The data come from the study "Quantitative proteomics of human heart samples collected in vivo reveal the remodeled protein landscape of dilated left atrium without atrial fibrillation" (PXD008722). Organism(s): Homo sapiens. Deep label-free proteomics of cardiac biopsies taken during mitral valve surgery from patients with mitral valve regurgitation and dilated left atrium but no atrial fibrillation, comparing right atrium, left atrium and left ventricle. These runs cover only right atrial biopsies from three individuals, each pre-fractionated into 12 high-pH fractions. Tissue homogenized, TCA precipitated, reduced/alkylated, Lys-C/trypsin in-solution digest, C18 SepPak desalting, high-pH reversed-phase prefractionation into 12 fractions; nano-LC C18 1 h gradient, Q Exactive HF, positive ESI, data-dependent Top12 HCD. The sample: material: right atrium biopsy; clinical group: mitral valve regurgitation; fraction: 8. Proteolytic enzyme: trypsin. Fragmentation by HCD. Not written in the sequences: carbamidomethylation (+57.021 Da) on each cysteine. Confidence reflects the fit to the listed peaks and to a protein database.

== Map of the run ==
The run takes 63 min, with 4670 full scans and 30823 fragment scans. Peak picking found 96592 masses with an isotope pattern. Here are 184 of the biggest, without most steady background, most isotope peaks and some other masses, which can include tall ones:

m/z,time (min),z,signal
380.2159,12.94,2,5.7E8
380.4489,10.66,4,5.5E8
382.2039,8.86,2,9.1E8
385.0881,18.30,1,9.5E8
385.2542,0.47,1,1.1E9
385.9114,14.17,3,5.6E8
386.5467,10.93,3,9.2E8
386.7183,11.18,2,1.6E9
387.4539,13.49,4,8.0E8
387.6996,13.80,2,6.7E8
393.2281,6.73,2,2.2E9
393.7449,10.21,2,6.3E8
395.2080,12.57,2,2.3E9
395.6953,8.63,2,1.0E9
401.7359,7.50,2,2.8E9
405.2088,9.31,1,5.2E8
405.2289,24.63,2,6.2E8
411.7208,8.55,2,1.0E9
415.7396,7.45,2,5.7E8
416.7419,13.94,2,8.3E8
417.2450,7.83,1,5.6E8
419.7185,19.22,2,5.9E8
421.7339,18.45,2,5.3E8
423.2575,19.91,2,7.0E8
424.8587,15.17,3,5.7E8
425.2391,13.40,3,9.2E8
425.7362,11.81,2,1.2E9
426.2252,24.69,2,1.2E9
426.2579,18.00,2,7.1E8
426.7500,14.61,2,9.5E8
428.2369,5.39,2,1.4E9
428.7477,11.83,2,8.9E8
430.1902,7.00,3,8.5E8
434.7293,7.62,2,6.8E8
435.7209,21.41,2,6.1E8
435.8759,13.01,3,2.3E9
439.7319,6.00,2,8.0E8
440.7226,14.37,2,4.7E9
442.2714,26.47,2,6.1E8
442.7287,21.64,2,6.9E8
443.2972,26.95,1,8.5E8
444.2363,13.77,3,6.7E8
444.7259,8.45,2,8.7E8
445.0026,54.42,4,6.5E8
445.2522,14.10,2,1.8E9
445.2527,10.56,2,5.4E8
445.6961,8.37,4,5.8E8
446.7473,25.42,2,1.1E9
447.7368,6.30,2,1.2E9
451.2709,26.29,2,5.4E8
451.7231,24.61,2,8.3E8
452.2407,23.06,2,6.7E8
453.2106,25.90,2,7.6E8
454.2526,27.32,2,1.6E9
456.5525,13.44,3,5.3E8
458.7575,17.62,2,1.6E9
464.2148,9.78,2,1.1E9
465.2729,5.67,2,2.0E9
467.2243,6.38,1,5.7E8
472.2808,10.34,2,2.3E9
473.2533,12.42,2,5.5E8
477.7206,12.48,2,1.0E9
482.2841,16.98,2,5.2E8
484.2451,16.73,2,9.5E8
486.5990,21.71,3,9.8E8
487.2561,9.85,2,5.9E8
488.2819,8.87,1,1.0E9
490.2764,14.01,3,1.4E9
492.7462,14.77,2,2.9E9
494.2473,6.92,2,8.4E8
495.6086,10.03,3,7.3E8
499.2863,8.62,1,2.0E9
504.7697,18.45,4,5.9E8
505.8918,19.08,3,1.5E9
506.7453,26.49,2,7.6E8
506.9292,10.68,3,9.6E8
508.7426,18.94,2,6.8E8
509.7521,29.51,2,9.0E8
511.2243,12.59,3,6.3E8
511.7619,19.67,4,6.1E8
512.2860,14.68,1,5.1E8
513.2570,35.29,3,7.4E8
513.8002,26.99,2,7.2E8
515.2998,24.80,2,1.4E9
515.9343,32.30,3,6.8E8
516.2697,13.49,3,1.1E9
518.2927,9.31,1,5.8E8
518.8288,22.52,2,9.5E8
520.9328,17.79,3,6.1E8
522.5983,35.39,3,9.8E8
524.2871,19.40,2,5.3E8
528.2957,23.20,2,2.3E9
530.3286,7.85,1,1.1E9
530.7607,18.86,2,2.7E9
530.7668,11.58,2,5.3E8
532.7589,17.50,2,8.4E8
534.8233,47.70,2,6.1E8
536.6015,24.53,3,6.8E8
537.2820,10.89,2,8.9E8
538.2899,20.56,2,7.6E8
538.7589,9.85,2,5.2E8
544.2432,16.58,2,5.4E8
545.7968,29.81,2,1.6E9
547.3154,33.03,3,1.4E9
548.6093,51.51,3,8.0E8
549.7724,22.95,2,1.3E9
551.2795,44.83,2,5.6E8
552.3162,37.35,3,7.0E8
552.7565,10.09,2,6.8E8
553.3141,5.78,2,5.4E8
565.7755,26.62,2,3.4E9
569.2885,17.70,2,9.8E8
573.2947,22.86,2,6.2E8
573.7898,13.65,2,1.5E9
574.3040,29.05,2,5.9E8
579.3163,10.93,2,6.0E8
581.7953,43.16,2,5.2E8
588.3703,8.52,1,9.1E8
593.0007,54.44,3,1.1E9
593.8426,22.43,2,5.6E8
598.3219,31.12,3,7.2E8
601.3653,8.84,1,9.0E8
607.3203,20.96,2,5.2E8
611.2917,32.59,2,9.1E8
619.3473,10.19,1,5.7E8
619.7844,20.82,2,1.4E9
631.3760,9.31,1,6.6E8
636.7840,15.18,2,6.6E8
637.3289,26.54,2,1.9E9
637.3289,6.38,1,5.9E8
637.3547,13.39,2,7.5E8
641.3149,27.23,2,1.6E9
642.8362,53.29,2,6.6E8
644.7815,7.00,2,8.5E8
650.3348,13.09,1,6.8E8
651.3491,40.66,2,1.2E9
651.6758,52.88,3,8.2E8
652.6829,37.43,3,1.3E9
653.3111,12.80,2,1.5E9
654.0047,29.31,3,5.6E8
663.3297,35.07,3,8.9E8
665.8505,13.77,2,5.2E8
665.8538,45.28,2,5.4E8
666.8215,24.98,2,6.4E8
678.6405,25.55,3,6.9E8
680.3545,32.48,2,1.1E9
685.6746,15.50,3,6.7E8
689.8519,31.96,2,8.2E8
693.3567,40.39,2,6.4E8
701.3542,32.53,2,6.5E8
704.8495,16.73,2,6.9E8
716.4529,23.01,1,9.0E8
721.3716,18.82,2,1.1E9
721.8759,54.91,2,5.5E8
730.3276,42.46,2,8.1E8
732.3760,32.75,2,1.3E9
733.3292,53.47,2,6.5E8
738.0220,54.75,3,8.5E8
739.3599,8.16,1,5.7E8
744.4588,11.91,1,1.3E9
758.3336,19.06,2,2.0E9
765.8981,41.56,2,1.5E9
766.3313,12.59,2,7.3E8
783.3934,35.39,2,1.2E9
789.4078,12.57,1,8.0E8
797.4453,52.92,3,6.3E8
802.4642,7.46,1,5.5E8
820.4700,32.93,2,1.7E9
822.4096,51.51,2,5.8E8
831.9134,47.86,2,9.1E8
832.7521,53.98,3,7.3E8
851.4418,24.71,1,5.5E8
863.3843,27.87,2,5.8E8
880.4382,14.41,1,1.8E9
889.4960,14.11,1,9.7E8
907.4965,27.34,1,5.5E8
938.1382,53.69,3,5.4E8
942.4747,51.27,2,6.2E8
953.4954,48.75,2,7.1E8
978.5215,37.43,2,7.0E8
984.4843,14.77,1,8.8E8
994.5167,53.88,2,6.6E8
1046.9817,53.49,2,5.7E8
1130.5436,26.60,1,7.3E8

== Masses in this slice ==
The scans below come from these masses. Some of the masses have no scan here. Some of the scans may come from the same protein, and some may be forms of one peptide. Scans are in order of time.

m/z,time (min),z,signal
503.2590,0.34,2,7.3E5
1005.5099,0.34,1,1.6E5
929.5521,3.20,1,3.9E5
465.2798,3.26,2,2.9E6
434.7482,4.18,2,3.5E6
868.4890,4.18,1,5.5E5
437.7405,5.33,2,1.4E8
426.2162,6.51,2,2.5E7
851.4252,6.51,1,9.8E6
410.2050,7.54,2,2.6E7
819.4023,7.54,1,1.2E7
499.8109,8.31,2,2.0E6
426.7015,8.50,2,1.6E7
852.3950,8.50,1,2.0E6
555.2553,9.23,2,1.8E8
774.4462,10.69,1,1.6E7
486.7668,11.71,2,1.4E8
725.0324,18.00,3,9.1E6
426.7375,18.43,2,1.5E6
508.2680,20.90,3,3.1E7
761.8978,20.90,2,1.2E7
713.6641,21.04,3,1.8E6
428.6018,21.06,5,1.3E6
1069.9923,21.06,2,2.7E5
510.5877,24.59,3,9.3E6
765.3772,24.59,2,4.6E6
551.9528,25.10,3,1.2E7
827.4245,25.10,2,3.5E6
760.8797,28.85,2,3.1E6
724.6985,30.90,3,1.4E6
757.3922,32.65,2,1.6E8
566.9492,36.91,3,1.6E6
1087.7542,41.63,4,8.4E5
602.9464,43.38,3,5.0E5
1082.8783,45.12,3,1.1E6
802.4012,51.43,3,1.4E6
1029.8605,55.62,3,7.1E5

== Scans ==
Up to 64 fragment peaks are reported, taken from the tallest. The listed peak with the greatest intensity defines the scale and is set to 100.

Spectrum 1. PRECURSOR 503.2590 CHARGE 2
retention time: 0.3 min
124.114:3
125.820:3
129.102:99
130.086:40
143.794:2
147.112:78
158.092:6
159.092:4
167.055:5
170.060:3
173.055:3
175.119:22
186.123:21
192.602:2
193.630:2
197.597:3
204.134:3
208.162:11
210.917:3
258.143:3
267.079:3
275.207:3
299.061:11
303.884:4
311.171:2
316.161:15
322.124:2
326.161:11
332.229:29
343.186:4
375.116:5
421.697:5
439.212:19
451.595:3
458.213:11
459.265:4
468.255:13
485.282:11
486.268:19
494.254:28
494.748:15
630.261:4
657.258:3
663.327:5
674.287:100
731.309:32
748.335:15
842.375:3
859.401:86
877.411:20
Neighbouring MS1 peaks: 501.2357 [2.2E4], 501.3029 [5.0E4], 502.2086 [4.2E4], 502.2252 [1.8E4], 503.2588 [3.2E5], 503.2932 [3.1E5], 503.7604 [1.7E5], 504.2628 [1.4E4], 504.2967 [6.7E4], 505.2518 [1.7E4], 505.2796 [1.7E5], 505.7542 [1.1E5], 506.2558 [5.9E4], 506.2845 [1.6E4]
Assignments:
y1 +K 147.112
y2 +K 275.207
y3 +G 332.229
y6 +DTD 663.327
b2 +WR 343.186
b3 +D 458.213
b5 +TD 674.287
b6 +G 731.309
b7 +K 859.401
y1-H2O 129.102
y1-NH3 130.086
b2-NH3 326.161
b5-NH3 657.258
b7-NH3 842.375
precursor-H2O++ 494.254
precursor-NH3++ 494.748
int DG 173.055
int GK 186.123
W immonium 159.092
Top hit: WRDTDGKK
Chance of being right: 99%

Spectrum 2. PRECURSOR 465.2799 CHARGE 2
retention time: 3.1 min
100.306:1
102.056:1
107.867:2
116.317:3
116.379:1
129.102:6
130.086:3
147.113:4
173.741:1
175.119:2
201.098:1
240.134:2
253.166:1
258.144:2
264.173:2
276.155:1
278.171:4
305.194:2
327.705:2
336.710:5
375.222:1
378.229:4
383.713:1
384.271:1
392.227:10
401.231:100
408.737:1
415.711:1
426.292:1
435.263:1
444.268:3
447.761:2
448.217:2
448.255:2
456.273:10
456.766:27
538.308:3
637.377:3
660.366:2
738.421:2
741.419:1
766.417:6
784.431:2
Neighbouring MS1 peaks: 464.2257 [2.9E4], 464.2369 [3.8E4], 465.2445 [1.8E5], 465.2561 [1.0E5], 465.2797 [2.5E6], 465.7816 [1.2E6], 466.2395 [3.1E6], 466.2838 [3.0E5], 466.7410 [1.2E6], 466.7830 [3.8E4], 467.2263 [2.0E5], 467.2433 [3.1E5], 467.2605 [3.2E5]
Assignments:
y1 +K 147.113
y2 +E 276.155
y3 +V 375.222
y5 +RE 660.366
y6++ +R 408.737
b3 +LRR 426.292
b4++ +E 278.171
b5++ +V 327.705
b6++ +E 392.227
y1-H2O 129.102
y1-NH3 130.086
y2-H2O 258.144
b2-NH3 253.166
b4-NH3 538.308
b5-NH3 637.377
b6-NH3 766.417
b6-NH3++ 383.713
precursor-H2O++ 456.273
precursor-NH3++ 456.766
E immonium 102.056
Top hit: LRREVEK
Chance of being right: 99%

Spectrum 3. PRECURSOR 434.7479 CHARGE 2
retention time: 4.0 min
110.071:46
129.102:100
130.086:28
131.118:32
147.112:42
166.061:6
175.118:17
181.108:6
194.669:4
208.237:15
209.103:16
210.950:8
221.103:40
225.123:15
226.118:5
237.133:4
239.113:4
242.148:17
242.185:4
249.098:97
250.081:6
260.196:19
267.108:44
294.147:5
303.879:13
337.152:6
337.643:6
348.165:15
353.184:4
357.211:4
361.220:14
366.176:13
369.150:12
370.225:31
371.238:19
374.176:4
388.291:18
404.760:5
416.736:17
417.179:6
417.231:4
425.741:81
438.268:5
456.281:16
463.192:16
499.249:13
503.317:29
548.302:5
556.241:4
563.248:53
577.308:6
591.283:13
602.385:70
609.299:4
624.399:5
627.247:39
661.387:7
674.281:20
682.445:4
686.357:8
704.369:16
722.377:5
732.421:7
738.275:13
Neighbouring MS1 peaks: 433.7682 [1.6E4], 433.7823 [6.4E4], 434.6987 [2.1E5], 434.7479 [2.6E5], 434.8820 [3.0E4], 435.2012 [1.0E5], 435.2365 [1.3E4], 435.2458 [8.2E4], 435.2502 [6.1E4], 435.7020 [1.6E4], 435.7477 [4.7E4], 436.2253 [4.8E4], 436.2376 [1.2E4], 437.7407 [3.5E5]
Assignments:
y1 +K 147.112
y2 +L 260.196
y3 +K 388.291
y4 +D 503.317
y5 +V 602.385
y6++ +H 370.225
b2 +EH 267.108
b3 +V 366.176
b5 +DK 609.299
b6 +L 722.377
y1-H2O 129.102
y1-NH3 130.086
y2-H2O 242.185
y6-H2O++ 361.220
b2-H2O 249.098
b3-H2O 348.165
b4-H2O 463.192
b5-H2O 591.283
b6-H2O 704.369
b6-NH3++ 353.184
a2 239.113
precursor-H2O++ 425.741
int HV 237.133
int DKL 357.211
int VDKL 456.281
H immonium 110.071
Top hit: EHVDKLK
Chance of being right: 99%

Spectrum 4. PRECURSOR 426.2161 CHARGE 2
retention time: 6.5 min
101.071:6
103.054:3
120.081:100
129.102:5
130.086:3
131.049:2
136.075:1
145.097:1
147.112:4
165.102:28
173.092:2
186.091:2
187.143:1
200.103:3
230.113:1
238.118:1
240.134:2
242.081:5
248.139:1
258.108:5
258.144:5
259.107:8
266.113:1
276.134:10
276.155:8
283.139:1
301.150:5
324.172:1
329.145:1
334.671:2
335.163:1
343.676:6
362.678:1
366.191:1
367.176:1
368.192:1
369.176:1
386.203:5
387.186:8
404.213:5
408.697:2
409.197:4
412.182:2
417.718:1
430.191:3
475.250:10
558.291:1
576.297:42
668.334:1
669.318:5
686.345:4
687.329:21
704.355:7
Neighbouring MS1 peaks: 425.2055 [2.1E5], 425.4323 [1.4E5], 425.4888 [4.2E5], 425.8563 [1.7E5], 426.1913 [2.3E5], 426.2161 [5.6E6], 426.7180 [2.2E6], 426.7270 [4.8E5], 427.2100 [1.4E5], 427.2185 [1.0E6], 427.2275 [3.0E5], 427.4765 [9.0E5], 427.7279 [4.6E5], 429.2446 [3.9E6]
Assignments:
y1 +K 147.112
y2 +E 276.155
y3 +Q 404.213
y4 +A 475.250
y5 +T 576.297
y6 +Q 704.355
b2 +FQ 276.134
y1-H2O 129.102
y1-NH3 130.086
y2-H2O 258.144
y3-H2O 386.203
y3-NH3 387.186
y5-H2O 558.291
y6-H2O 686.345
y6-NH3 687.329
y6-H2O++ 343.676
b2-NH3 259.107
a2 248.139
int TA-CO 145.097
int TA 173.092
int AQ 200.103
int QT 230.113
int QE 258.108
int QTA-H2O 283.139
int QTA 301.150
int AQE 329.145
int TAQE 430.191
Q immonium 101.071
F immonium 120.081
Top hit: FQTAQEK
Chance of being right: 99%

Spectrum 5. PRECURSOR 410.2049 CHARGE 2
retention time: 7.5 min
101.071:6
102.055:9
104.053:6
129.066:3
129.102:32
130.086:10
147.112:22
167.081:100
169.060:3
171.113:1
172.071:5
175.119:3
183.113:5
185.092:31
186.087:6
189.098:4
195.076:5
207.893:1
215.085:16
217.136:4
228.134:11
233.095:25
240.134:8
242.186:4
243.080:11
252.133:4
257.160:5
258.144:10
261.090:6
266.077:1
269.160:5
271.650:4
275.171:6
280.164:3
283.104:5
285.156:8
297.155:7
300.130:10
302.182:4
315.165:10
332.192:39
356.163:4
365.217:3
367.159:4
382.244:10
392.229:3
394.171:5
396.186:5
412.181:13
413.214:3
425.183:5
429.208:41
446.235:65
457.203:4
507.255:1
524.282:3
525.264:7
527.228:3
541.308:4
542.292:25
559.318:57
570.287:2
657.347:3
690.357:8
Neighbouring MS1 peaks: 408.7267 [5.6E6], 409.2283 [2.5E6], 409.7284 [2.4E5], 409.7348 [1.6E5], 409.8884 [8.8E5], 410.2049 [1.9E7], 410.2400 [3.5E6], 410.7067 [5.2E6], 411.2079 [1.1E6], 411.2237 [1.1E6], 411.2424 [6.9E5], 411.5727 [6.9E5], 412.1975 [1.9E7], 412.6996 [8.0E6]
Assignments:
y1 +K 147.112
y2 +Q 275.171
y3 +G 332.192
y4 +N 446.235
y5 +L 559.318
y5++ 280.164
y6 +M 690.357
b2 +EM 261.090
y1-H2O 129.102
y1-NH3 130.086
y2-H2O 257.160
y2-NH3 258.144
y3-NH3 315.165
y4-NH3 429.208
y5-NH3 542.292
y5-NH3++ 271.650
b2-H2O 243.080
b3-H2O 356.163
b5-H2O 527.228
a1 102.055
a2 233.095
int NG 172.071
int GQ 186.087
int LN 228.134
int LNG 285.156
int NGQ 300.130
int LNGQ 413.214
Q immonium 101.071
M immonium 104.053
Top hit: EMLNGQK
Chance of being right: 99%

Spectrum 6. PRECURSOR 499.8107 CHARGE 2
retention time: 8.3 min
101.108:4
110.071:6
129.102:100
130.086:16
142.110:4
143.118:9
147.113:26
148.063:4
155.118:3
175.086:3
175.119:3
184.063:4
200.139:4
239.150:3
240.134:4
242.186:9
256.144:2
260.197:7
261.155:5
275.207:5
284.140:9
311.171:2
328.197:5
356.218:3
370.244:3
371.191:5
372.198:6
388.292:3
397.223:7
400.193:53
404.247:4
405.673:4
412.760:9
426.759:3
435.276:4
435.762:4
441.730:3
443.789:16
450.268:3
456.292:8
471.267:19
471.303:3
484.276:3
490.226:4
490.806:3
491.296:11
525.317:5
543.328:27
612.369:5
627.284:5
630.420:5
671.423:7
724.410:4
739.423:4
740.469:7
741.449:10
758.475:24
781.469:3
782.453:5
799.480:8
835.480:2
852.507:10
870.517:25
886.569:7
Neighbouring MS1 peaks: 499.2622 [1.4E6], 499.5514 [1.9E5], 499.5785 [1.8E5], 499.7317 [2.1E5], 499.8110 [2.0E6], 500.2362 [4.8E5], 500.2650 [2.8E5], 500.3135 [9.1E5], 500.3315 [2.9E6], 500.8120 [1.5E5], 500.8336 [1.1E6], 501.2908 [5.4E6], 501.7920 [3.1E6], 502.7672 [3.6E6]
Assignments:
y1 +K 147.113
y2 +L 260.197
y4 +PW 543.328
y5 +K 671.423
y6 +Q 799.480
y7 +A 870.517
y7++ 435.762
b2 +KA 200.139
b3 +Q 328.197
b4 +K 456.292
b6 +PW 739.423
b7 +L 852.507
b7++ 426.759
y1-H2O 129.102
y1-NH3 130.086
y2-H2O 242.186
y4-H2O 525.317
y6-NH3 782.453
b3-NH3 311.171
b7-NH3 835.480
a1 101.108
precursor-H2O++ 490.806
precursor-NH3++ 491.296
int PWL 397.223
Top hit: KAQKPWLK
Chance of being right: 99%

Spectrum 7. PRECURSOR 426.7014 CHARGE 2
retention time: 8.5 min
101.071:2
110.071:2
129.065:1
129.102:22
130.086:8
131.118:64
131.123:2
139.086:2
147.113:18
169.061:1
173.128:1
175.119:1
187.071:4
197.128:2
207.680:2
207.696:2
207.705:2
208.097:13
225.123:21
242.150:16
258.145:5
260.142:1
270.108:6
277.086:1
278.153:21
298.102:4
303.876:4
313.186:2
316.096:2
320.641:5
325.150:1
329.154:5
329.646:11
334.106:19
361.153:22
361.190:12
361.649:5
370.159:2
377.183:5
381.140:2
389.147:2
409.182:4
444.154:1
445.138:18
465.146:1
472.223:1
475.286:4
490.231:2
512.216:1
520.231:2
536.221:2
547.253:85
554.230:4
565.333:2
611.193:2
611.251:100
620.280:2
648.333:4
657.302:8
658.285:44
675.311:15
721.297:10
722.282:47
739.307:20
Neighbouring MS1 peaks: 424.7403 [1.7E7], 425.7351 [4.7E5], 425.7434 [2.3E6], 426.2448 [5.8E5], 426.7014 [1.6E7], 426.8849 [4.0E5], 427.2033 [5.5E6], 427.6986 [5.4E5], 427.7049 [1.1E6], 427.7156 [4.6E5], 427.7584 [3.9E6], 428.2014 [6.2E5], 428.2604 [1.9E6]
Assignments:
y1 +K 147.113
y2 +M 278.153
y4 +EM(+15.99) 554.230
y5 +G 611.251
y6 +Q 739.307
y6++ 370.159
b2 +LQ 242.150
y1-H2O 129.102
y1-NH3 130.086
y2-H2O 260.142
y3-CH4SO 361.190
y4-CH4SO 490.231
y4-H2O 536.221
y5-CH4SO 547.253
y6-CH4SO 675.311
y6-H2O 721.297
y6-NH3 722.282
y6-H2O++ 361.153
y6-NH3++ 361.649
b2-NH3 225.123
int GE-H2O 169.061
int GE 187.071
int EM(+15.99) 277.086
int GEM(+15.99)-H2O 316.096
int GEM(+15.99) 334.106
int GEM(+15.99)M 465.146
Q immonium 101.071
Top hit: LQGEM(+15.99)MK
Chance of being right: 99%

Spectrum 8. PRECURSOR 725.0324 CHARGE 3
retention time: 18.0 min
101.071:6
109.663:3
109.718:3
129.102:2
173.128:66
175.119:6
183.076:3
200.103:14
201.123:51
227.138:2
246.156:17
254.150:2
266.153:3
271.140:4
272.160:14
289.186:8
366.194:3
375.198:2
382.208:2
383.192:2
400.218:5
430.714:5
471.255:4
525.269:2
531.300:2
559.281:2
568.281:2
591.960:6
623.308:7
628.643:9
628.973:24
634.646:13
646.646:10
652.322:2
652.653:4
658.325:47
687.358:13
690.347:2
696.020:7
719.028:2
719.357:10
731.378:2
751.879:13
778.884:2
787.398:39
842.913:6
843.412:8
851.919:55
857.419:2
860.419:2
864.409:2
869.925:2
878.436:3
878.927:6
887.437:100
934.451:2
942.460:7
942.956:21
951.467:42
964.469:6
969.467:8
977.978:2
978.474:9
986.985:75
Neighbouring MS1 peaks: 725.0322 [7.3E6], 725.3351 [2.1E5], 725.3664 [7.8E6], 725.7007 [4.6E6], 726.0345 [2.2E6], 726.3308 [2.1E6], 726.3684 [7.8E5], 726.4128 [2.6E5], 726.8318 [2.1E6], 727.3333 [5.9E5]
Assignments: no assignments
Top hit: unknown

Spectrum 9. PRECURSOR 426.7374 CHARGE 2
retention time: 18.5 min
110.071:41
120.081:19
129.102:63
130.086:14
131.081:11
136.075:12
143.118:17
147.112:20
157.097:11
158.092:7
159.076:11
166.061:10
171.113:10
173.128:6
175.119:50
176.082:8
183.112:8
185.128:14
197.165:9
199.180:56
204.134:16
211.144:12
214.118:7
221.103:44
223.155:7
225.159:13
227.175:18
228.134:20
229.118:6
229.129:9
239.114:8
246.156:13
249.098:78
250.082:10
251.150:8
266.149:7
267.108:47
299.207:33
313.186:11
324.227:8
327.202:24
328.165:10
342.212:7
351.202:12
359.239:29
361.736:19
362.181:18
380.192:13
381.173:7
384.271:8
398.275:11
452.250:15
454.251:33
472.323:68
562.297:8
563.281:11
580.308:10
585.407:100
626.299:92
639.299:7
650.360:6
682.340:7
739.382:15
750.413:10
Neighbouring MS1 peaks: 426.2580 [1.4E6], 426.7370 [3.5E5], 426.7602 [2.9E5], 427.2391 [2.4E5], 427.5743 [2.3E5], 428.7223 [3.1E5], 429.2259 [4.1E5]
Assignments:
y1 +K 147.112
y2 +G 204.134
y3 +F 351.202
y4 +T 452.250
y5 +Q 580.308
y7 +GI 750.413
b2 +TG 159.076
y1-H2O 129.102
y1-NH3 130.086
y5-H2O 562.297
y5-NH3 563.281
a2 131.081
F immonium 120.081
Top hit: TGIQTFGK selected as M+1
Chance of being right: 90%

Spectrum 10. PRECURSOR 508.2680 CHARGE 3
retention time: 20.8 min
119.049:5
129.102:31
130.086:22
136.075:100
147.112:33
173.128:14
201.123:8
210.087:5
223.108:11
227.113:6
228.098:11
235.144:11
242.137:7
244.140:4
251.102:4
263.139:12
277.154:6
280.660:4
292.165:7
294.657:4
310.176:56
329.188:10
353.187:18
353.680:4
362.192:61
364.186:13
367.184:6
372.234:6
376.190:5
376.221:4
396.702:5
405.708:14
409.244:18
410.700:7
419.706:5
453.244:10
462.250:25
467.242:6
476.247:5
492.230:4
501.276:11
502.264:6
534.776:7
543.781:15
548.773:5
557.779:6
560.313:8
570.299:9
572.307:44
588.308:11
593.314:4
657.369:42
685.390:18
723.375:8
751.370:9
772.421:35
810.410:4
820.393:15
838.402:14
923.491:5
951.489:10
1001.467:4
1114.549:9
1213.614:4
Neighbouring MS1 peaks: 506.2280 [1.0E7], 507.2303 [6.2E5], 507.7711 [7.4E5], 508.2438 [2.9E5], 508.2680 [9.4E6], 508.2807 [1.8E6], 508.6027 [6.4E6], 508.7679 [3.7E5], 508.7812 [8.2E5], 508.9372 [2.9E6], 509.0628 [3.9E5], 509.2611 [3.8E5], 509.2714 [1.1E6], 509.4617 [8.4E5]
Assignments:
y1 +K 147.112
y2 +Y 310.176
y3 +V 409.244
y4 +Y 572.307
y5 +I 685.390
y6 +S 772.421
b2 +SR 244.140
b3 +K 372.234
b4 +E 501.276
b5 +S 588.308
b5++ 294.657
b6 +Y 751.370
b6++ 376.190
b7 +S 838.402
b7++ 419.706
b8 +I 951.489
b8++ 476.247
b9 +Y 1114.549
b9++ 557.779
b10 +V 1213.614
y1-H2O 129.102
y1-NH3 130.086
y2-H2O 292.165
b2-NH3 227.113
b4-H2O++ 242.137
b5-H2O 570.299
b6-H2O++ 367.184
b7-H2O 820.393
b7-H2O++ 410.700
b8-H2O++ 467.242
b9-H2O++ 548.773
a5 560.313
a6 723.375
a7 810.410
a8 923.491
precursor-H2O+++ 502.264
int SI-CO 173.128
int SI 201.123
int SY-CO 223.108
int YV-CO 235.144
int SY 251.102
int YV 263.139
int IY 277.154
int YSI 364.186
int IYV 376.221
Y immonium 136.075
Top hit: SRKESYSIYVYK
Chance of being right: 99%

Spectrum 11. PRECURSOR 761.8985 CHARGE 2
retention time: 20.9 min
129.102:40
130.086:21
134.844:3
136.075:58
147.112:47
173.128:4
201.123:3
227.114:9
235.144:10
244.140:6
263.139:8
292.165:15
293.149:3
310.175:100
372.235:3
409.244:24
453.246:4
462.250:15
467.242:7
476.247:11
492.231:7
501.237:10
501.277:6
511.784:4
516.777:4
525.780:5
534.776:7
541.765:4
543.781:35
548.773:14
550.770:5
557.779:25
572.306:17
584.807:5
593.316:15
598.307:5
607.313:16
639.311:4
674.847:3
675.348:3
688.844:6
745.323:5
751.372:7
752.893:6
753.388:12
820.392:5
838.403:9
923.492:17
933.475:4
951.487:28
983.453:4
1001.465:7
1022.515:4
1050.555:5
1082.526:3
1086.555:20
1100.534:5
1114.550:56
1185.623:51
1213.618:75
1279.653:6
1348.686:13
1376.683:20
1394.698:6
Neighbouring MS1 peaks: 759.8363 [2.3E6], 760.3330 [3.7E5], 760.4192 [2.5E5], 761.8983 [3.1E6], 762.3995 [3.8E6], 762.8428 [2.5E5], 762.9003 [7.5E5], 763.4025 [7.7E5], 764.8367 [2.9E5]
Same neutral mass as scan 10, at another charge and at about the same time. Shared peaks include that scan's b8++, b9, b9++, b10, y1, y2, y3 and y4.
Assignments:
y1 +K 147.112
y2 +Y 310.175
y3 +V 409.244
y4 +Y 572.306
y8 1022.515
y10 +KE 1279.653
b2 +SR 244.140
b3 +K 372.235
b4 +E 501.277
b6 +SY 751.372
b7 +S 838.403
b8 +I 951.487
b8++ 476.247
b9 +Y 1114.550
b9++ 557.779
b10 +V 1213.618
b10++ 607.313
b11 +Y 1376.683
b11++ 688.844
y1-H2O 129.102
y1-NH3 130.086
y2-H2O 292.165
y2-NH3 293.149
b2-NH3 227.114
b7-H2O 820.392
b8-H2O 933.475
b8-H2O++ 467.242
b9-H2O++ 548.773
b10-H2O++ 598.307
a8 923.492
a9 1086.555
a10 1185.623
a11 1348.686
precursor-H2O++ 752.893
precursor-NH3++ 753.388
int SI-CO 173.128
int SI 201.123
int YV-CO 235.144
int YV 263.139
Y immonium 136.075
Top hit: SRKESYSIYVYK
Chance of being right: 99%

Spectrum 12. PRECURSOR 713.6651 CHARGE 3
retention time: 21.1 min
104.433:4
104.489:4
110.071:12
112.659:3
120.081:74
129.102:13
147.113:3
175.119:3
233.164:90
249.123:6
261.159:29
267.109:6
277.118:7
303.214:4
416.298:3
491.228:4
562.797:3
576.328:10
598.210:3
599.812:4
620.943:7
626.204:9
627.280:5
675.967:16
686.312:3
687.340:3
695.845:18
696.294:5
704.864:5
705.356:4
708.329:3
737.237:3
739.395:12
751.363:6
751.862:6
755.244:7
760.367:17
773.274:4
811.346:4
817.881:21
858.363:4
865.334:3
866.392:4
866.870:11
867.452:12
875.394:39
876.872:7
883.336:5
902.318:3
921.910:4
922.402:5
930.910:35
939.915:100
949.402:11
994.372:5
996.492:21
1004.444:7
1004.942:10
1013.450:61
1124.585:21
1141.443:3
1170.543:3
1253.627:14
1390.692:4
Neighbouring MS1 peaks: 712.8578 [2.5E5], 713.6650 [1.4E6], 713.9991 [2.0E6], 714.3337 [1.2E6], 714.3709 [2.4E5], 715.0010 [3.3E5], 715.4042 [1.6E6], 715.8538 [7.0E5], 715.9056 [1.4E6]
Assignments:
y1 +K 147.113
y2 +R 303.214
y3 +I 416.298
y4 +C 576.328
y5 +Y 739.395
y6 +Q 867.452
y7 +E 996.492
y8 +K 1124.585
y8++ 562.797
y9 +E 1253.627
y10 +H 1390.692
y10++ 695.845
y11++ +E 760.367
y12++ +D 817.881
y13++ +D 875.394
y14++ +E 939.915
y15++ +F 1013.450
y15+++ 675.967
b2 +LF 261.159
y1-H2O 129.102
y10-NH3++ 687.340
y11-H2O++ 751.363
y11-NH3++ 751.862
y13-H2O++ 866.392
y14-H2O++ 930.910
y15-H2O++ 1004.444
y15-NH3++ 1004.942
a2 233.164
int FE-CO 249.123
int EH 267.109
int FE 277.118
H immonium 110.071
F immonium 120.081
Top hit: LFEDDEHEKEQYCIRK
Chance of being right: 99%

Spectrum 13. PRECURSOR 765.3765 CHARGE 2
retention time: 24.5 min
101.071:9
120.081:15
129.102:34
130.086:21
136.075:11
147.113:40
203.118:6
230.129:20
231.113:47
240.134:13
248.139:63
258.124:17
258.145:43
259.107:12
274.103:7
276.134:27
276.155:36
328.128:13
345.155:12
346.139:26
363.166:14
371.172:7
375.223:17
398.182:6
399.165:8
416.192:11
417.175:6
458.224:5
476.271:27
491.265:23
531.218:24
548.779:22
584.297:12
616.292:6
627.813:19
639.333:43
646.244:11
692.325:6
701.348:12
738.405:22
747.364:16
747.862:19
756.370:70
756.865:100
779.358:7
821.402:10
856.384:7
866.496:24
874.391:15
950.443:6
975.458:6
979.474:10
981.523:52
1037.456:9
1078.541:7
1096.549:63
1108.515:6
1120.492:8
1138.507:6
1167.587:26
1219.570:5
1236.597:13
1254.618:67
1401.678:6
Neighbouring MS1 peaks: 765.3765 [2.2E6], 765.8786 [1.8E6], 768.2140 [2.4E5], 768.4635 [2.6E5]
Assignments:
y1 +K 147.113
y2 +E 276.155
y3 +V 375.223
y4 +T 476.271
y5 +Y 639.333
y6 +V 738.405
y7 +K 866.496
y8 +D 981.523
y8++ 491.265
y9 +N(+0.98) 1096.549
y9++ 548.779
y10 +A 1167.587
y10++ 584.297
y12 +FS 1401.678
y12++ 701.348
b2 +QF 276.134
b3 +S 363.166
b12++ 692.325
y1-H2O 129.102
y1-NH3 130.086
y2-H2O 258.145
y9-H2O 1078.541
b2-H2O 258.124
b2-NH3 259.107
b3-H2O 345.155
b3-NH3 346.139
b4-H2O 416.192
b4-NH3 417.175
b5-H2O 531.218
b6-H2O 646.244
b8-NH3 874.391
b9-NH3 1037.456
b10-NH3 1138.507
b11-H2O 1236.597
a1 101.071
a2 248.139
precursor-H2O++ 756.370
precursor-NH3++ 756.865
int SAN(+0.98) 274.103
int N(+0.98)DKV 458.224
F immonium 120.081
Y immonium 136.075
Top hit: QFSAN(+0.98)DKVYTVEK
Chance of being right: 99%

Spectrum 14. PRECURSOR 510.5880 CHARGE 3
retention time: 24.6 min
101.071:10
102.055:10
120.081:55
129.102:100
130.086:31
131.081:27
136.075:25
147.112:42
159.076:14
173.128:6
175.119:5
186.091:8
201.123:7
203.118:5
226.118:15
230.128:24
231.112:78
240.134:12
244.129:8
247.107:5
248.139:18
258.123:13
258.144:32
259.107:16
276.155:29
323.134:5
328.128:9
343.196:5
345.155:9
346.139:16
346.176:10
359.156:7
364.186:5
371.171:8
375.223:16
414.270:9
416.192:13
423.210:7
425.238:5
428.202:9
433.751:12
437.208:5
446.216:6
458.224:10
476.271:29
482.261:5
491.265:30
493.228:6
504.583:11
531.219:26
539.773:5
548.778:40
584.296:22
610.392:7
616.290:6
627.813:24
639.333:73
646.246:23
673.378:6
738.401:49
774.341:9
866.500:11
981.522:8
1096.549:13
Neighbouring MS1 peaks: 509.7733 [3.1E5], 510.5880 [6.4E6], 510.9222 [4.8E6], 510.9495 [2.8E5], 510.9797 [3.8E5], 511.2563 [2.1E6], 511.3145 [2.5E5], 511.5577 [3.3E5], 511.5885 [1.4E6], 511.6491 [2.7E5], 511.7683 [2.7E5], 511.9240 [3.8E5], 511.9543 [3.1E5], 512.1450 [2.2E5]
The same neutral mass as scan 13, at another charge and at about the same time. The peaks in common include scan 13's y5, y6, y7, y8, y8++, y9, y9++ and y10++.
Assignments:
y1 +K 147.112
y2 +E 276.155
y3 +V 375.223
y4 +T 476.271
y5 +Y 639.333
y6 +V 738.401
y7 +K 866.500
y7++ 433.751
y8 +D 981.522
y8++ 491.265
y9 +N(+0.98) 1096.549
y9++ 548.778
y10++ +A 584.296
b8++ 446.216
y1-H2O 129.102
y1-NH3 130.086
y2-H2O 258.144
y4-NH3++ 230.128
y7-NH3++ 425.238
y8-H2O++ 482.261
y9-H2O++ 539.773
b2-H2O 258.123
b2-NH3 259.107
b3-H2O 345.155
b3-NH3 346.139
b4-H2O 416.192
b5-H2O 531.219
b6-H2O 646.246
b7-H2O 774.341
b8-H2O++ 437.208
a1 101.071
a2 248.139
precursor-H2O+++ 504.583
int SA-CO 131.081
int SA 159.076
int TV-CO 173.128
int TV 201.123
int DK 244.129
int DKV 343.196
int VYT-H2O 346.176
int N(+0.98)DK 359.156
int VYT 364.186
int N(+0.98)DKV 458.224
int YTVE 493.228
E immonium 102.055
F immonium 120.081
Y immonium 136.075
Top hit: QFSAN(+0.98)DKVYTVEK
Chance of being right: 99%

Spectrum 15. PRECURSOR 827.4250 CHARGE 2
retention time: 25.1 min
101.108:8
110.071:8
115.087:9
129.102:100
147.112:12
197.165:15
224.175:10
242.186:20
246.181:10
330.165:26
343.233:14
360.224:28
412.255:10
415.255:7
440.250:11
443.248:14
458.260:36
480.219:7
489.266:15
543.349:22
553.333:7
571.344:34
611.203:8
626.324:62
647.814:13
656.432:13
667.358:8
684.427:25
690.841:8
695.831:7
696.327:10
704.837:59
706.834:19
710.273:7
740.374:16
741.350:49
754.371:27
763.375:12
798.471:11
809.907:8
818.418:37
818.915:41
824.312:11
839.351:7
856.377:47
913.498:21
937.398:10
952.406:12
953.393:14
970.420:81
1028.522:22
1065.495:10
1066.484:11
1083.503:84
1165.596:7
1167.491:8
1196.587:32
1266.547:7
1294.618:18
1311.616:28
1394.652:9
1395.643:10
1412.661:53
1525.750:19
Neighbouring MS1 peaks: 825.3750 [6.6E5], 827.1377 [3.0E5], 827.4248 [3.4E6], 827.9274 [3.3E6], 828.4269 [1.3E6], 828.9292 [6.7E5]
Assignments:
y1 +K 147.112
y2 +V 246.181
y3 +N 360.224
y4 +E 489.266
y5 +H 626.324
y6 +D 741.350
y7 +N(+0.98) 856.377
y8 +N 970.420
y9 +I 1083.503
y10 +I 1196.587
y11 +D 1311.616
y12 +T 1412.661
y12++ 706.834
y13 +L 1525.750
y13++ 763.375
b2 +KL 242.186
b3 +T 343.233
b4 +D 458.260
b5 +I 571.344
b6 +I 684.427
b7 +N 798.471
b8 +N(+0.98) 913.498
b9 +D 1028.522
b11 +HE 1294.618
b11++ 647.814
b12++ +N 704.837
b13++ +V 754.371
y1-H2O 129.102
y7-NH3 839.351
y8-H2O 952.406
y8-NH3 953.393
y9-H2O 1065.495
y9-NH3 1066.484
y12-H2O 1394.652
y12-NH3 1395.643
b2-H2O 224.175
b4-H2O 440.250
b5-H2O 553.333
b12-H2O++ 695.831
b12-NH3++ 696.327
a1 101.108
a5 543.349
a6 656.432
precursor-H2O++ 818.418
precursor-NH3++ 818.915
int LTD 330.165
int LTDI 443.248
int HENV 480.219
H immonium 110.071
Top hit: KLTDIINN(+0.98)DHENVK
Chance of being right: 99%

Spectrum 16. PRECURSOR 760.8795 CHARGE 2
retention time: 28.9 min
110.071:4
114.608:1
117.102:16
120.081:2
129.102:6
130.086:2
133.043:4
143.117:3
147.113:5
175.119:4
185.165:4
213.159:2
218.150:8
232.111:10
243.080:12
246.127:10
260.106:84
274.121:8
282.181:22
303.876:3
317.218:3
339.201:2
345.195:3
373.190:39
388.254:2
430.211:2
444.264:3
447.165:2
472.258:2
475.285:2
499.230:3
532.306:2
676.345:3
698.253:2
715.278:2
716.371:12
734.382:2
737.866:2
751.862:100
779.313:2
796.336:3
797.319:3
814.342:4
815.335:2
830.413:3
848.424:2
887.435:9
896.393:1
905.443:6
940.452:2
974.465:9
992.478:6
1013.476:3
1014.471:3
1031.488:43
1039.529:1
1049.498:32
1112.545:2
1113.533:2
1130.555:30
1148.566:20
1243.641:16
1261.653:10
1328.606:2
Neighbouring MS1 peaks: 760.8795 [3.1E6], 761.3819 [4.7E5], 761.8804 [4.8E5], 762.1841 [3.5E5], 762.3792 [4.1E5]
Assignments:
y1 +K 147.113
y2 +A 218.150
y3 +V 317.218
y4 +A 388.254
y5 +S 475.285
y6 +G 532.306
y7 +W(+15.99) 734.382
y8 +N 848.424
y9 +G 905.443
y10 +S 992.478
y11 +G 1049.498
y12 +V 1148.566
y13 +I 1261.653
b2 +VC 260.106
b3 +I 373.190
b4 +V 472.258
y1-H2O 129.102
y1-NH3 130.086
y7-H2O 716.371
y8-H2O 830.413
y9-H2O 887.435
y10-H2O 974.465
y11-H2O 1031.488
y12-H2O 1130.555
y13-H2O 1243.641
a2 232.111
a3 345.195
a4 444.264
int IV-CO 185.165
int IV 213.159
int CI-CO 246.127
int CI 274.121
int CIVG 430.211
C(cam) immonium 133.043
Top hit: VCIVGSGNW(+15.99)GSAVAK
Chance of being right: 90%

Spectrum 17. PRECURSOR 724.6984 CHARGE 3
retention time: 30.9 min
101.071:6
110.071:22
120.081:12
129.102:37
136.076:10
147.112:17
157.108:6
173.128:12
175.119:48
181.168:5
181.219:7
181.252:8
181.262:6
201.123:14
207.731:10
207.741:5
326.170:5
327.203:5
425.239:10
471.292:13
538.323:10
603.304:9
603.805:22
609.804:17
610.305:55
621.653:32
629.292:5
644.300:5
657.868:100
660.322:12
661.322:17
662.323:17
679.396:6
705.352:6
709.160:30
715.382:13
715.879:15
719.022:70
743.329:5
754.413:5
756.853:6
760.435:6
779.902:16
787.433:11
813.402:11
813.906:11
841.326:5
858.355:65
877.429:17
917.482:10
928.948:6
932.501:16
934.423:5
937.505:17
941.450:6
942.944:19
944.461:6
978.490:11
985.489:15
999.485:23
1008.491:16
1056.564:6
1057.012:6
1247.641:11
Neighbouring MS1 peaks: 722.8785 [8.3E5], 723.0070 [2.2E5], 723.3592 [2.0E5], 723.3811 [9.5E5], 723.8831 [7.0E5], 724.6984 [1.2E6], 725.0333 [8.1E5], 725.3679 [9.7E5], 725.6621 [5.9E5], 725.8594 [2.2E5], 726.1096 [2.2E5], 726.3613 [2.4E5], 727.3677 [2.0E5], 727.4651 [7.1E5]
Assignments:
y1 +R 175.119
y7 917.482
y10++ +LQR 657.868
y11++ +D 715.382
y12++ +E 779.902
y15++ +AEE 944.461
y16++ +Q 1008.491
b6 743.329
b7 +D 858.355
b12++ 756.853
b13++ +L 813.402
b14++ +Q 877.429
b15++ +M 942.944
b16++ +L 999.485
y1-H2O 157.108
y8-NH3 1056.564
b7-NH3 841.326
b15-NH3++ 934.423
precursor-NH3+++ 719.022
Q immonium 101.071
y11++ 13C 715.879
b13++ 13C 813.906
Top hit: RQAEEEDLQREQLQMLR
Chance of being right: 99%

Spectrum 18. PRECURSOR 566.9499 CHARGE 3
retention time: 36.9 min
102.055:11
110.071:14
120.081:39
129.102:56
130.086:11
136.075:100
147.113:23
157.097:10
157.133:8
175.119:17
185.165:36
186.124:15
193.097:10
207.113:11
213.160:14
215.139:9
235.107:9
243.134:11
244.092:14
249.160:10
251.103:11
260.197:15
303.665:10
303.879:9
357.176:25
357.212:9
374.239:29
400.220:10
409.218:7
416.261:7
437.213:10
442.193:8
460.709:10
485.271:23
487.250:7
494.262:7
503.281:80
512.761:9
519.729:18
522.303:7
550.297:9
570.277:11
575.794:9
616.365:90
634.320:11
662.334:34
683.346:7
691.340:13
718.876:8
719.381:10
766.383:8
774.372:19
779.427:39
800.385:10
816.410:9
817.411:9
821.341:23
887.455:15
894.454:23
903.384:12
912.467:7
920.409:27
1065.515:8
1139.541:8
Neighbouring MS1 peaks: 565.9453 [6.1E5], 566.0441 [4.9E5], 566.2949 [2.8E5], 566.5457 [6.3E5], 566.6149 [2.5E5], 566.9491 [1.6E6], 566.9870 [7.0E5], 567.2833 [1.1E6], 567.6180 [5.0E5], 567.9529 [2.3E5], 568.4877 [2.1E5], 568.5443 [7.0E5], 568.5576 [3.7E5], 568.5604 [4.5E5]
Assignments:
y1 +K 147.113
y2 +L 260.197
y3 +N 374.239
y4 +E 503.281
y5 +I 616.365
y6 +Y 779.427
y7 +D 894.454
y9 +GN 1065.515
y14++ 800.385
b2 +VG 157.097
b4 +KD 400.220
b5 +S 487.250
b6 +F 634.320
b7 +G 691.340
b9 +ND 920.409
b9++ 460.709
y1-NH3 130.086
y3-NH3 357.212
y4-H2O 485.271
b9-NH3 903.384
a2 129.102
int GK 186.124
int SF-CO 207.113
int IE-CO 215.139
int SF 235.107
int IE 243.134
int EN 244.092
int IEN 357.176
E immonium 102.055
F immonium 120.081
Y immonium 136.075
Top hit: VGKDSFGNDYIENLK
Chance of being right: 99%

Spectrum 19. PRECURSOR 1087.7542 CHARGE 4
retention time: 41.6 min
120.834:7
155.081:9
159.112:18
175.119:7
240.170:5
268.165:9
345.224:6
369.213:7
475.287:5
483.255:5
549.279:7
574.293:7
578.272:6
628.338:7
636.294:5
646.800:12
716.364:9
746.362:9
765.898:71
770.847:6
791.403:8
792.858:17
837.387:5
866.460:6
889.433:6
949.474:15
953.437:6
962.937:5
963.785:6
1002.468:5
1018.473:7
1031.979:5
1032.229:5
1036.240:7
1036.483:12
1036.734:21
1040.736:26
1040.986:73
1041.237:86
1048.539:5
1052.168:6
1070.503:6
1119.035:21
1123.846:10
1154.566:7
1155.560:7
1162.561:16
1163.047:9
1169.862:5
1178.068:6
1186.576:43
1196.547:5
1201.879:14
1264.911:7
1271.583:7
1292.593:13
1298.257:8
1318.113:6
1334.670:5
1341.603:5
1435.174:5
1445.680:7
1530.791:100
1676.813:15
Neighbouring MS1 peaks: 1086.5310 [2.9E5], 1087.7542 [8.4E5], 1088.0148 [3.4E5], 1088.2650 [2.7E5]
Assignments:
y1 +R 175.119
y3 +VA 345.224
y5 +ND 574.293
y8 +SLD 889.433
y9 +E 1018.473
y10++ +H 578.272
y11 +H 1292.593
y11++ 646.800
y19++ 1070.503
y20++ +P 1119.035
y20+++ 746.362
y21++ +S 1162.561
y26+++ 963.785
y30+++ 1123.846
y32+++ +PH 1201.879
y35+++ +TST 1298.257
y38++++ +PGI 1040.736
a2 159.112
int PGI 268.165
int PGIT 369.213
y38++++ 13C 1040.986
y38++++ 13C2 1041.237
Top hit: SVPGITSTPHPMDHPSAFYSPPHNGLLTDHHESLDNDVAR selected as M+2
Chance of being right: 65%
Lower-ranked matches: SVPGITSTPHPMDHPSAFYSPPHN(+0.98)GLLTDHHESLDNDVAR selected as M+1 25%
Either deamidation, or the instrument picked a heavier isotope.

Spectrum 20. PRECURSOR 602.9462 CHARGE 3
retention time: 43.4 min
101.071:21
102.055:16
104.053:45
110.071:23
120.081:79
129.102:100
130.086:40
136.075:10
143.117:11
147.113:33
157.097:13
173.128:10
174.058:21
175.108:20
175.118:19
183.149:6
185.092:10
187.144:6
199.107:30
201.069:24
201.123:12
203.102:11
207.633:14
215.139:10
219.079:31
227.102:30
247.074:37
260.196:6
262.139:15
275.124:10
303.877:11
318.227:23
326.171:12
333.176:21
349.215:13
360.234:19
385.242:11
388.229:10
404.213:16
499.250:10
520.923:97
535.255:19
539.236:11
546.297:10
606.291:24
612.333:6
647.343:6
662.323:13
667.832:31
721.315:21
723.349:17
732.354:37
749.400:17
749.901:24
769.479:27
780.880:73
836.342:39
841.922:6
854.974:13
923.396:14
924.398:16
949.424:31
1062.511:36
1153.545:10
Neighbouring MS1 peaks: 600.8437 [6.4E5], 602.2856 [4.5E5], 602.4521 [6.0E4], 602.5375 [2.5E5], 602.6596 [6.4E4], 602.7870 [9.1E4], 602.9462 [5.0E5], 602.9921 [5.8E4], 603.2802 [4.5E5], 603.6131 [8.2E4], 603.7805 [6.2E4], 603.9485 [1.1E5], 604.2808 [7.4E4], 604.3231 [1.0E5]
Assignments:
y1 +K 147.113
y2 +D 262.139
y3 +A 333.176
y4 +A 404.213
y5 +M 535.255
y6 +A 606.291
y7 +D 721.315
y8 +D 836.342
y9 +L 949.424
y10 +L 1062.511
y13++ +GSK 667.832
y14++ +E 732.354
y15++ +P 780.880
y15+++ 520.923
b2 +MD 247.074
y1-H2O 129.102
y1-NH3 130.086
y14-H2O++ 723.349
a2 219.079
int PEGSK 499.250
int PEGSKL 612.333
E immonium 102.055
M immonium 104.053
Top hit: MDPEGSKLLDDAMAADK
Chance of being right: 99%

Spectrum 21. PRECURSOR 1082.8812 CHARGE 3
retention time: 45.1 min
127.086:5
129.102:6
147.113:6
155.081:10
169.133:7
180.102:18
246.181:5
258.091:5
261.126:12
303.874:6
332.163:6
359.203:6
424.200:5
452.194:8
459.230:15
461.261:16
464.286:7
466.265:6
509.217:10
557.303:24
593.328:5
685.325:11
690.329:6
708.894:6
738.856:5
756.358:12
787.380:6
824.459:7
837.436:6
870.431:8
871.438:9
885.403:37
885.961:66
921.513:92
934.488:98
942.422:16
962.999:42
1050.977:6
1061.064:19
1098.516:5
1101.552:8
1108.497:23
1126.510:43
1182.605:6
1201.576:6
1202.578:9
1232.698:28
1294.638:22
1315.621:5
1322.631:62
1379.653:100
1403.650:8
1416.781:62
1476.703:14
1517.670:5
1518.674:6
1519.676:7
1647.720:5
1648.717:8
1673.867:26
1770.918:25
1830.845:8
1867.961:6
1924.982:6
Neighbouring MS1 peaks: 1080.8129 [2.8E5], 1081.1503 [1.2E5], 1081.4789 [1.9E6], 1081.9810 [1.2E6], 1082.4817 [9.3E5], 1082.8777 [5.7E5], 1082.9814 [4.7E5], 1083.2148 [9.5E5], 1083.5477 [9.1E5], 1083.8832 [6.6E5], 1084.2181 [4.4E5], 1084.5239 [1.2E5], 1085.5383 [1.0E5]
Assignments:
y3 +PSR 359.203
y5 +PT 557.303
y8 +GPL 824.459
y9 +P 921.513
y9++ 461.261
y12 +PTI 1232.698
y14 +PS 1416.781
y14++ 708.894
y16 +PC 1673.867
y16++ 837.436
y17 +P 1770.918
y17++ 885.961
y18 +P 1867.961
y18++ 934.488
y19 +G 1924.982
y19++ 962.999
y21++ +PV 1061.064
b5 459.230
b7 +PE 685.325
b8 +A 756.358
b9 +E 885.403
b10 +G 942.422
b12 +PS 1126.510
b14 +PV 1322.631
b15 +G 1379.653
b15++ 690.329
b16 +P 1476.703
b16++ 738.856
b17++ +P 787.380
b19 +PC 1830.845
b12-H2O 1108.497
a12 1098.516
a14 1294.638
int GP-CO 127.086
int GP 155.081
int PC 258.091
int PPPC 452.194
int PTIPG 466.265
Top hit: RGSGTPEAEGPSPVGPPPCPSPTIPGPLPTPSR
Chance of being right: 99%
Probably co-isolated: LM(+15.99)AGQEDSNGCINYEAFVK (2+), giving y1 147.113, y2 246.181, b2 261.126, b3 332.163, y4 464.286, y5 593.328, y7 870.431

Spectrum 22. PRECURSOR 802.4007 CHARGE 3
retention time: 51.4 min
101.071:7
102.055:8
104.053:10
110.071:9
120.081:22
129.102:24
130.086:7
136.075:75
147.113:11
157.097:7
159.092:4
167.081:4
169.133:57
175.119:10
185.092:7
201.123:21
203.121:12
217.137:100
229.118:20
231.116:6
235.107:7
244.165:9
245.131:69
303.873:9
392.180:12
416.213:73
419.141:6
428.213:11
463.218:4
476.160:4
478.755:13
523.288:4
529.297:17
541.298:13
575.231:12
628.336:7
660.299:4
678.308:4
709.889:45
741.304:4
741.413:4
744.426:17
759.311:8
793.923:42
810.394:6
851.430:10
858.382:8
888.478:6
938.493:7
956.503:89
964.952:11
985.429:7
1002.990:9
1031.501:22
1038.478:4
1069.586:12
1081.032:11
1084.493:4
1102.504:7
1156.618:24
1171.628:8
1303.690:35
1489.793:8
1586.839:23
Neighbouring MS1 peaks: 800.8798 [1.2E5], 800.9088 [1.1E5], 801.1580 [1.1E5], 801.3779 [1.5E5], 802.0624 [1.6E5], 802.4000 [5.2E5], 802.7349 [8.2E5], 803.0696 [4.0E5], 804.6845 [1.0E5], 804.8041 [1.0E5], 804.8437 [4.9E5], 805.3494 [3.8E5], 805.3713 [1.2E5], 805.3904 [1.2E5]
Assignments:
y1 +K 147.113
y4 +PGD 416.213
y5 +L 529.297
y7 +SK 744.426
y9 +PD 956.503
y9++ 478.755
y10 +L 1069.586
y11 +S 1156.618
y12 +F 1303.690
y14 +SV 1489.793
y15 +P 1586.839
y15++ 793.923
y16++ +D 851.430
y19++ +STD 1002.990
y20++ +G 1031.501
y21++ +V 1081.032
b2 +IM 245.131
b11 1102.504
y1-H2O 129.102
y1-NH3 130.086
y9-H2O 938.493
b10-H2O 985.429
b11-H2O 1084.493
a2 217.137
int VG 157.097
int PS-H2O 167.081
int PS 185.092
int SL 201.123
int MV-CO 203.121
int MV 231.116
int FS 235.107
int STDD 419.141
int PDSK 428.213
int PDSKL 541.298
M immonium 104.053
F immonium 120.081
Top hit: IMVGSTDDPSVFSLPDSKLPGDK
Chance of being right: 99%

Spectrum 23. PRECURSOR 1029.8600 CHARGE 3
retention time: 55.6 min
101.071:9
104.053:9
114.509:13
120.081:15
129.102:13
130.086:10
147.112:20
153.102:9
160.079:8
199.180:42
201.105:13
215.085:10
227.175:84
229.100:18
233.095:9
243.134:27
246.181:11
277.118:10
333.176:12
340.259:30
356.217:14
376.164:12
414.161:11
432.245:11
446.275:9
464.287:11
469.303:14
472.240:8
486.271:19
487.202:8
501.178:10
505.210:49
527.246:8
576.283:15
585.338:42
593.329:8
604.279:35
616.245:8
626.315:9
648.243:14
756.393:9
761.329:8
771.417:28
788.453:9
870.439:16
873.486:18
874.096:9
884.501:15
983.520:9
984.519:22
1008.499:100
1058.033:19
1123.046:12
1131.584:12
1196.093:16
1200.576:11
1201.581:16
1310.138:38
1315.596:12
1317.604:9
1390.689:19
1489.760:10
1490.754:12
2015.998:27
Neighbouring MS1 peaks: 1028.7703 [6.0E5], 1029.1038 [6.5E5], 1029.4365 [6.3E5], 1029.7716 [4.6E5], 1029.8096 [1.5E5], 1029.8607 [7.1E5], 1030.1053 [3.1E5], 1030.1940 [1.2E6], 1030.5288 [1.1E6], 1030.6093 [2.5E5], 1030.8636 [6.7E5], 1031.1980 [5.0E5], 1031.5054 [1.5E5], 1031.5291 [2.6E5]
Assignments:
y1 +K 147.112
y3 +EG 333.176
y4 +V 432.245
y7 +KEV 788.453
y10 +EVD 1131.584
y12 +CV 1390.689
y13 +V 1489.760
y18 2015.998
y18++ 1008.499
y19++ +V 1058.033
y21++ +FE 1196.093
y23++ +PM 1310.138
b2 +LL 227.175
b3 +L 340.259
b4 +E 469.303
y1-H2O 129.102
y1-NH3 130.086
y7-NH3 771.417
a2 199.180
int PM-CO 201.105
int PM 229.100
int LE 243.134
int FE 277.118
int LLE 356.217
int PNSD 414.161
int EVDK 472.240
int EPMF 505.210
int PNSDI 527.246
int PMFEV 604.279
int PNSDIV 626.315
M immonium 104.053
F immonium 120.081
y13 13C 1490.754
Top hit: LLLEPMFEVPNSDIVCVEVDKEVVEGK
Chance of being right: 99%

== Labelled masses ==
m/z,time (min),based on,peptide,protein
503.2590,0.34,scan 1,WRDTDGKK,RPL3L
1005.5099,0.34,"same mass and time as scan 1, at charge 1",WRDTDGKK,RPL3L
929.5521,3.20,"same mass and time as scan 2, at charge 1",LRREVEK,HSPA5
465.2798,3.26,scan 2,LRREVEK,HSPA5
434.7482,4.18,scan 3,EHVDKLK,DYNC1LI1
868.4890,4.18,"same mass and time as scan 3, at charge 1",EHVDKLK,DYNC1LI1
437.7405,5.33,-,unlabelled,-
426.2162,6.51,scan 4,FQTAQEK,RPL3L
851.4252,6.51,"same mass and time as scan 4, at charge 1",FQTAQEK,RPL3L
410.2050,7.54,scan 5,EMLNGQK,GPD1L
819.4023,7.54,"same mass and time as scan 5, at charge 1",EMLNGQK,GPD1L
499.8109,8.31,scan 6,KAQKPWLK,PACSIN3
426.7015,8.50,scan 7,LQGEM(+15.99)MK,VAPA
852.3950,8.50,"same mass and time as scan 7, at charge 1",LQGEM(+15.99)MK,VAPA
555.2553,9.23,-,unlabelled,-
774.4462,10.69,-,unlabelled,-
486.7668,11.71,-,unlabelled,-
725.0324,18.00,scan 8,unlabelled,-
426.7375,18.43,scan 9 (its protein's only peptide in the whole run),TGIQTFGK selected as M+1,MTHFD2L (rests on one peptide)
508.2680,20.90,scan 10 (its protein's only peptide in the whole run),SRKESYSIYVYK,H2BC21 (or a close relative) (rests on one peptide)
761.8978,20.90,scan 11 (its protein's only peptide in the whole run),SRKESYSIYVYK,H2BC21 (or a close relative) (rests on one peptide)
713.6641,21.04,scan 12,LFEDDEHEKEQYCIRK,PALM2AKAP2
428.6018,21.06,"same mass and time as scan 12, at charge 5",LFEDDEHEKEQYCIRK,PALM2AKAP2
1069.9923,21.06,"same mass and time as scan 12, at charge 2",LFEDDEHEKEQYCIRK,PALM2AKAP2
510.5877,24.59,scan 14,QFSAN(+0.98)DKVYTVEK,PGM1
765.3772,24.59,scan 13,QFSAN(+0.98)DKVYTVEK,PGM1
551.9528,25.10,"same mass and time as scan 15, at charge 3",KLTDIINN(+0.98)DHENVK,GPD1L
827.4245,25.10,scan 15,KLTDIINN(+0.98)DHENVK,GPD1L
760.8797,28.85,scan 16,VCIVGSGNW(+15.99)GSAVAK,GPD1L
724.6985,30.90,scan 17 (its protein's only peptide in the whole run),RQAEEEDLQREQLQMLR,RBSN (rests on one peptide)
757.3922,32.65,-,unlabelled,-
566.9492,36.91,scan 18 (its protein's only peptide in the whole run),VGKDSFGNDYIENLK,RBKS (rests on one peptide)
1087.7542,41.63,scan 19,SVPGITSTPHPMDHPSAFYSPPHNGLLTDHHESLDNDVAR selected as M+2 (uncertain),PALM2AKAP2
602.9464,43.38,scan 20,MDPEGSKLLDDAMAADK,GLOD4
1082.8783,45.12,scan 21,RGSGTPEAEGPSPVGPPPCPSPTIPGPLPTPSR,CAMK2B
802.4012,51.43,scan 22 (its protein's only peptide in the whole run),IMVGSTDDPSVFSLPDSKLPGDK,PRKAB2 (rests on one peptide)
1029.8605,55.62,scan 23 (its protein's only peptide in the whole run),LLLEPMFEVPNSDIVCVEVDKEVVEGK,CLPX (rests on one peptide)

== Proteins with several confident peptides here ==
- Scans 1 and 4: 2 peptides of Ribosomal protein uL3-like (RPL3L, Q92901). These scans cover residues 137-144 and 379-385 of its 407 residues.
- Scans 5, 15 and 16: 3 peptides of Glycerol-3-phosphate dehydrogenase 1-like protein (GPD1L, Q8N335). These scans cover residues 8-22, 51-64 and 292-298 of its 351 residues.
- Scans 12 and 19: 2 peptides of PALM2-AKAP2 fusion protein (PALM2AKAP2, Q9Y2D5). These scans cover residues 243-282 and 424-439 of its 1103 residues.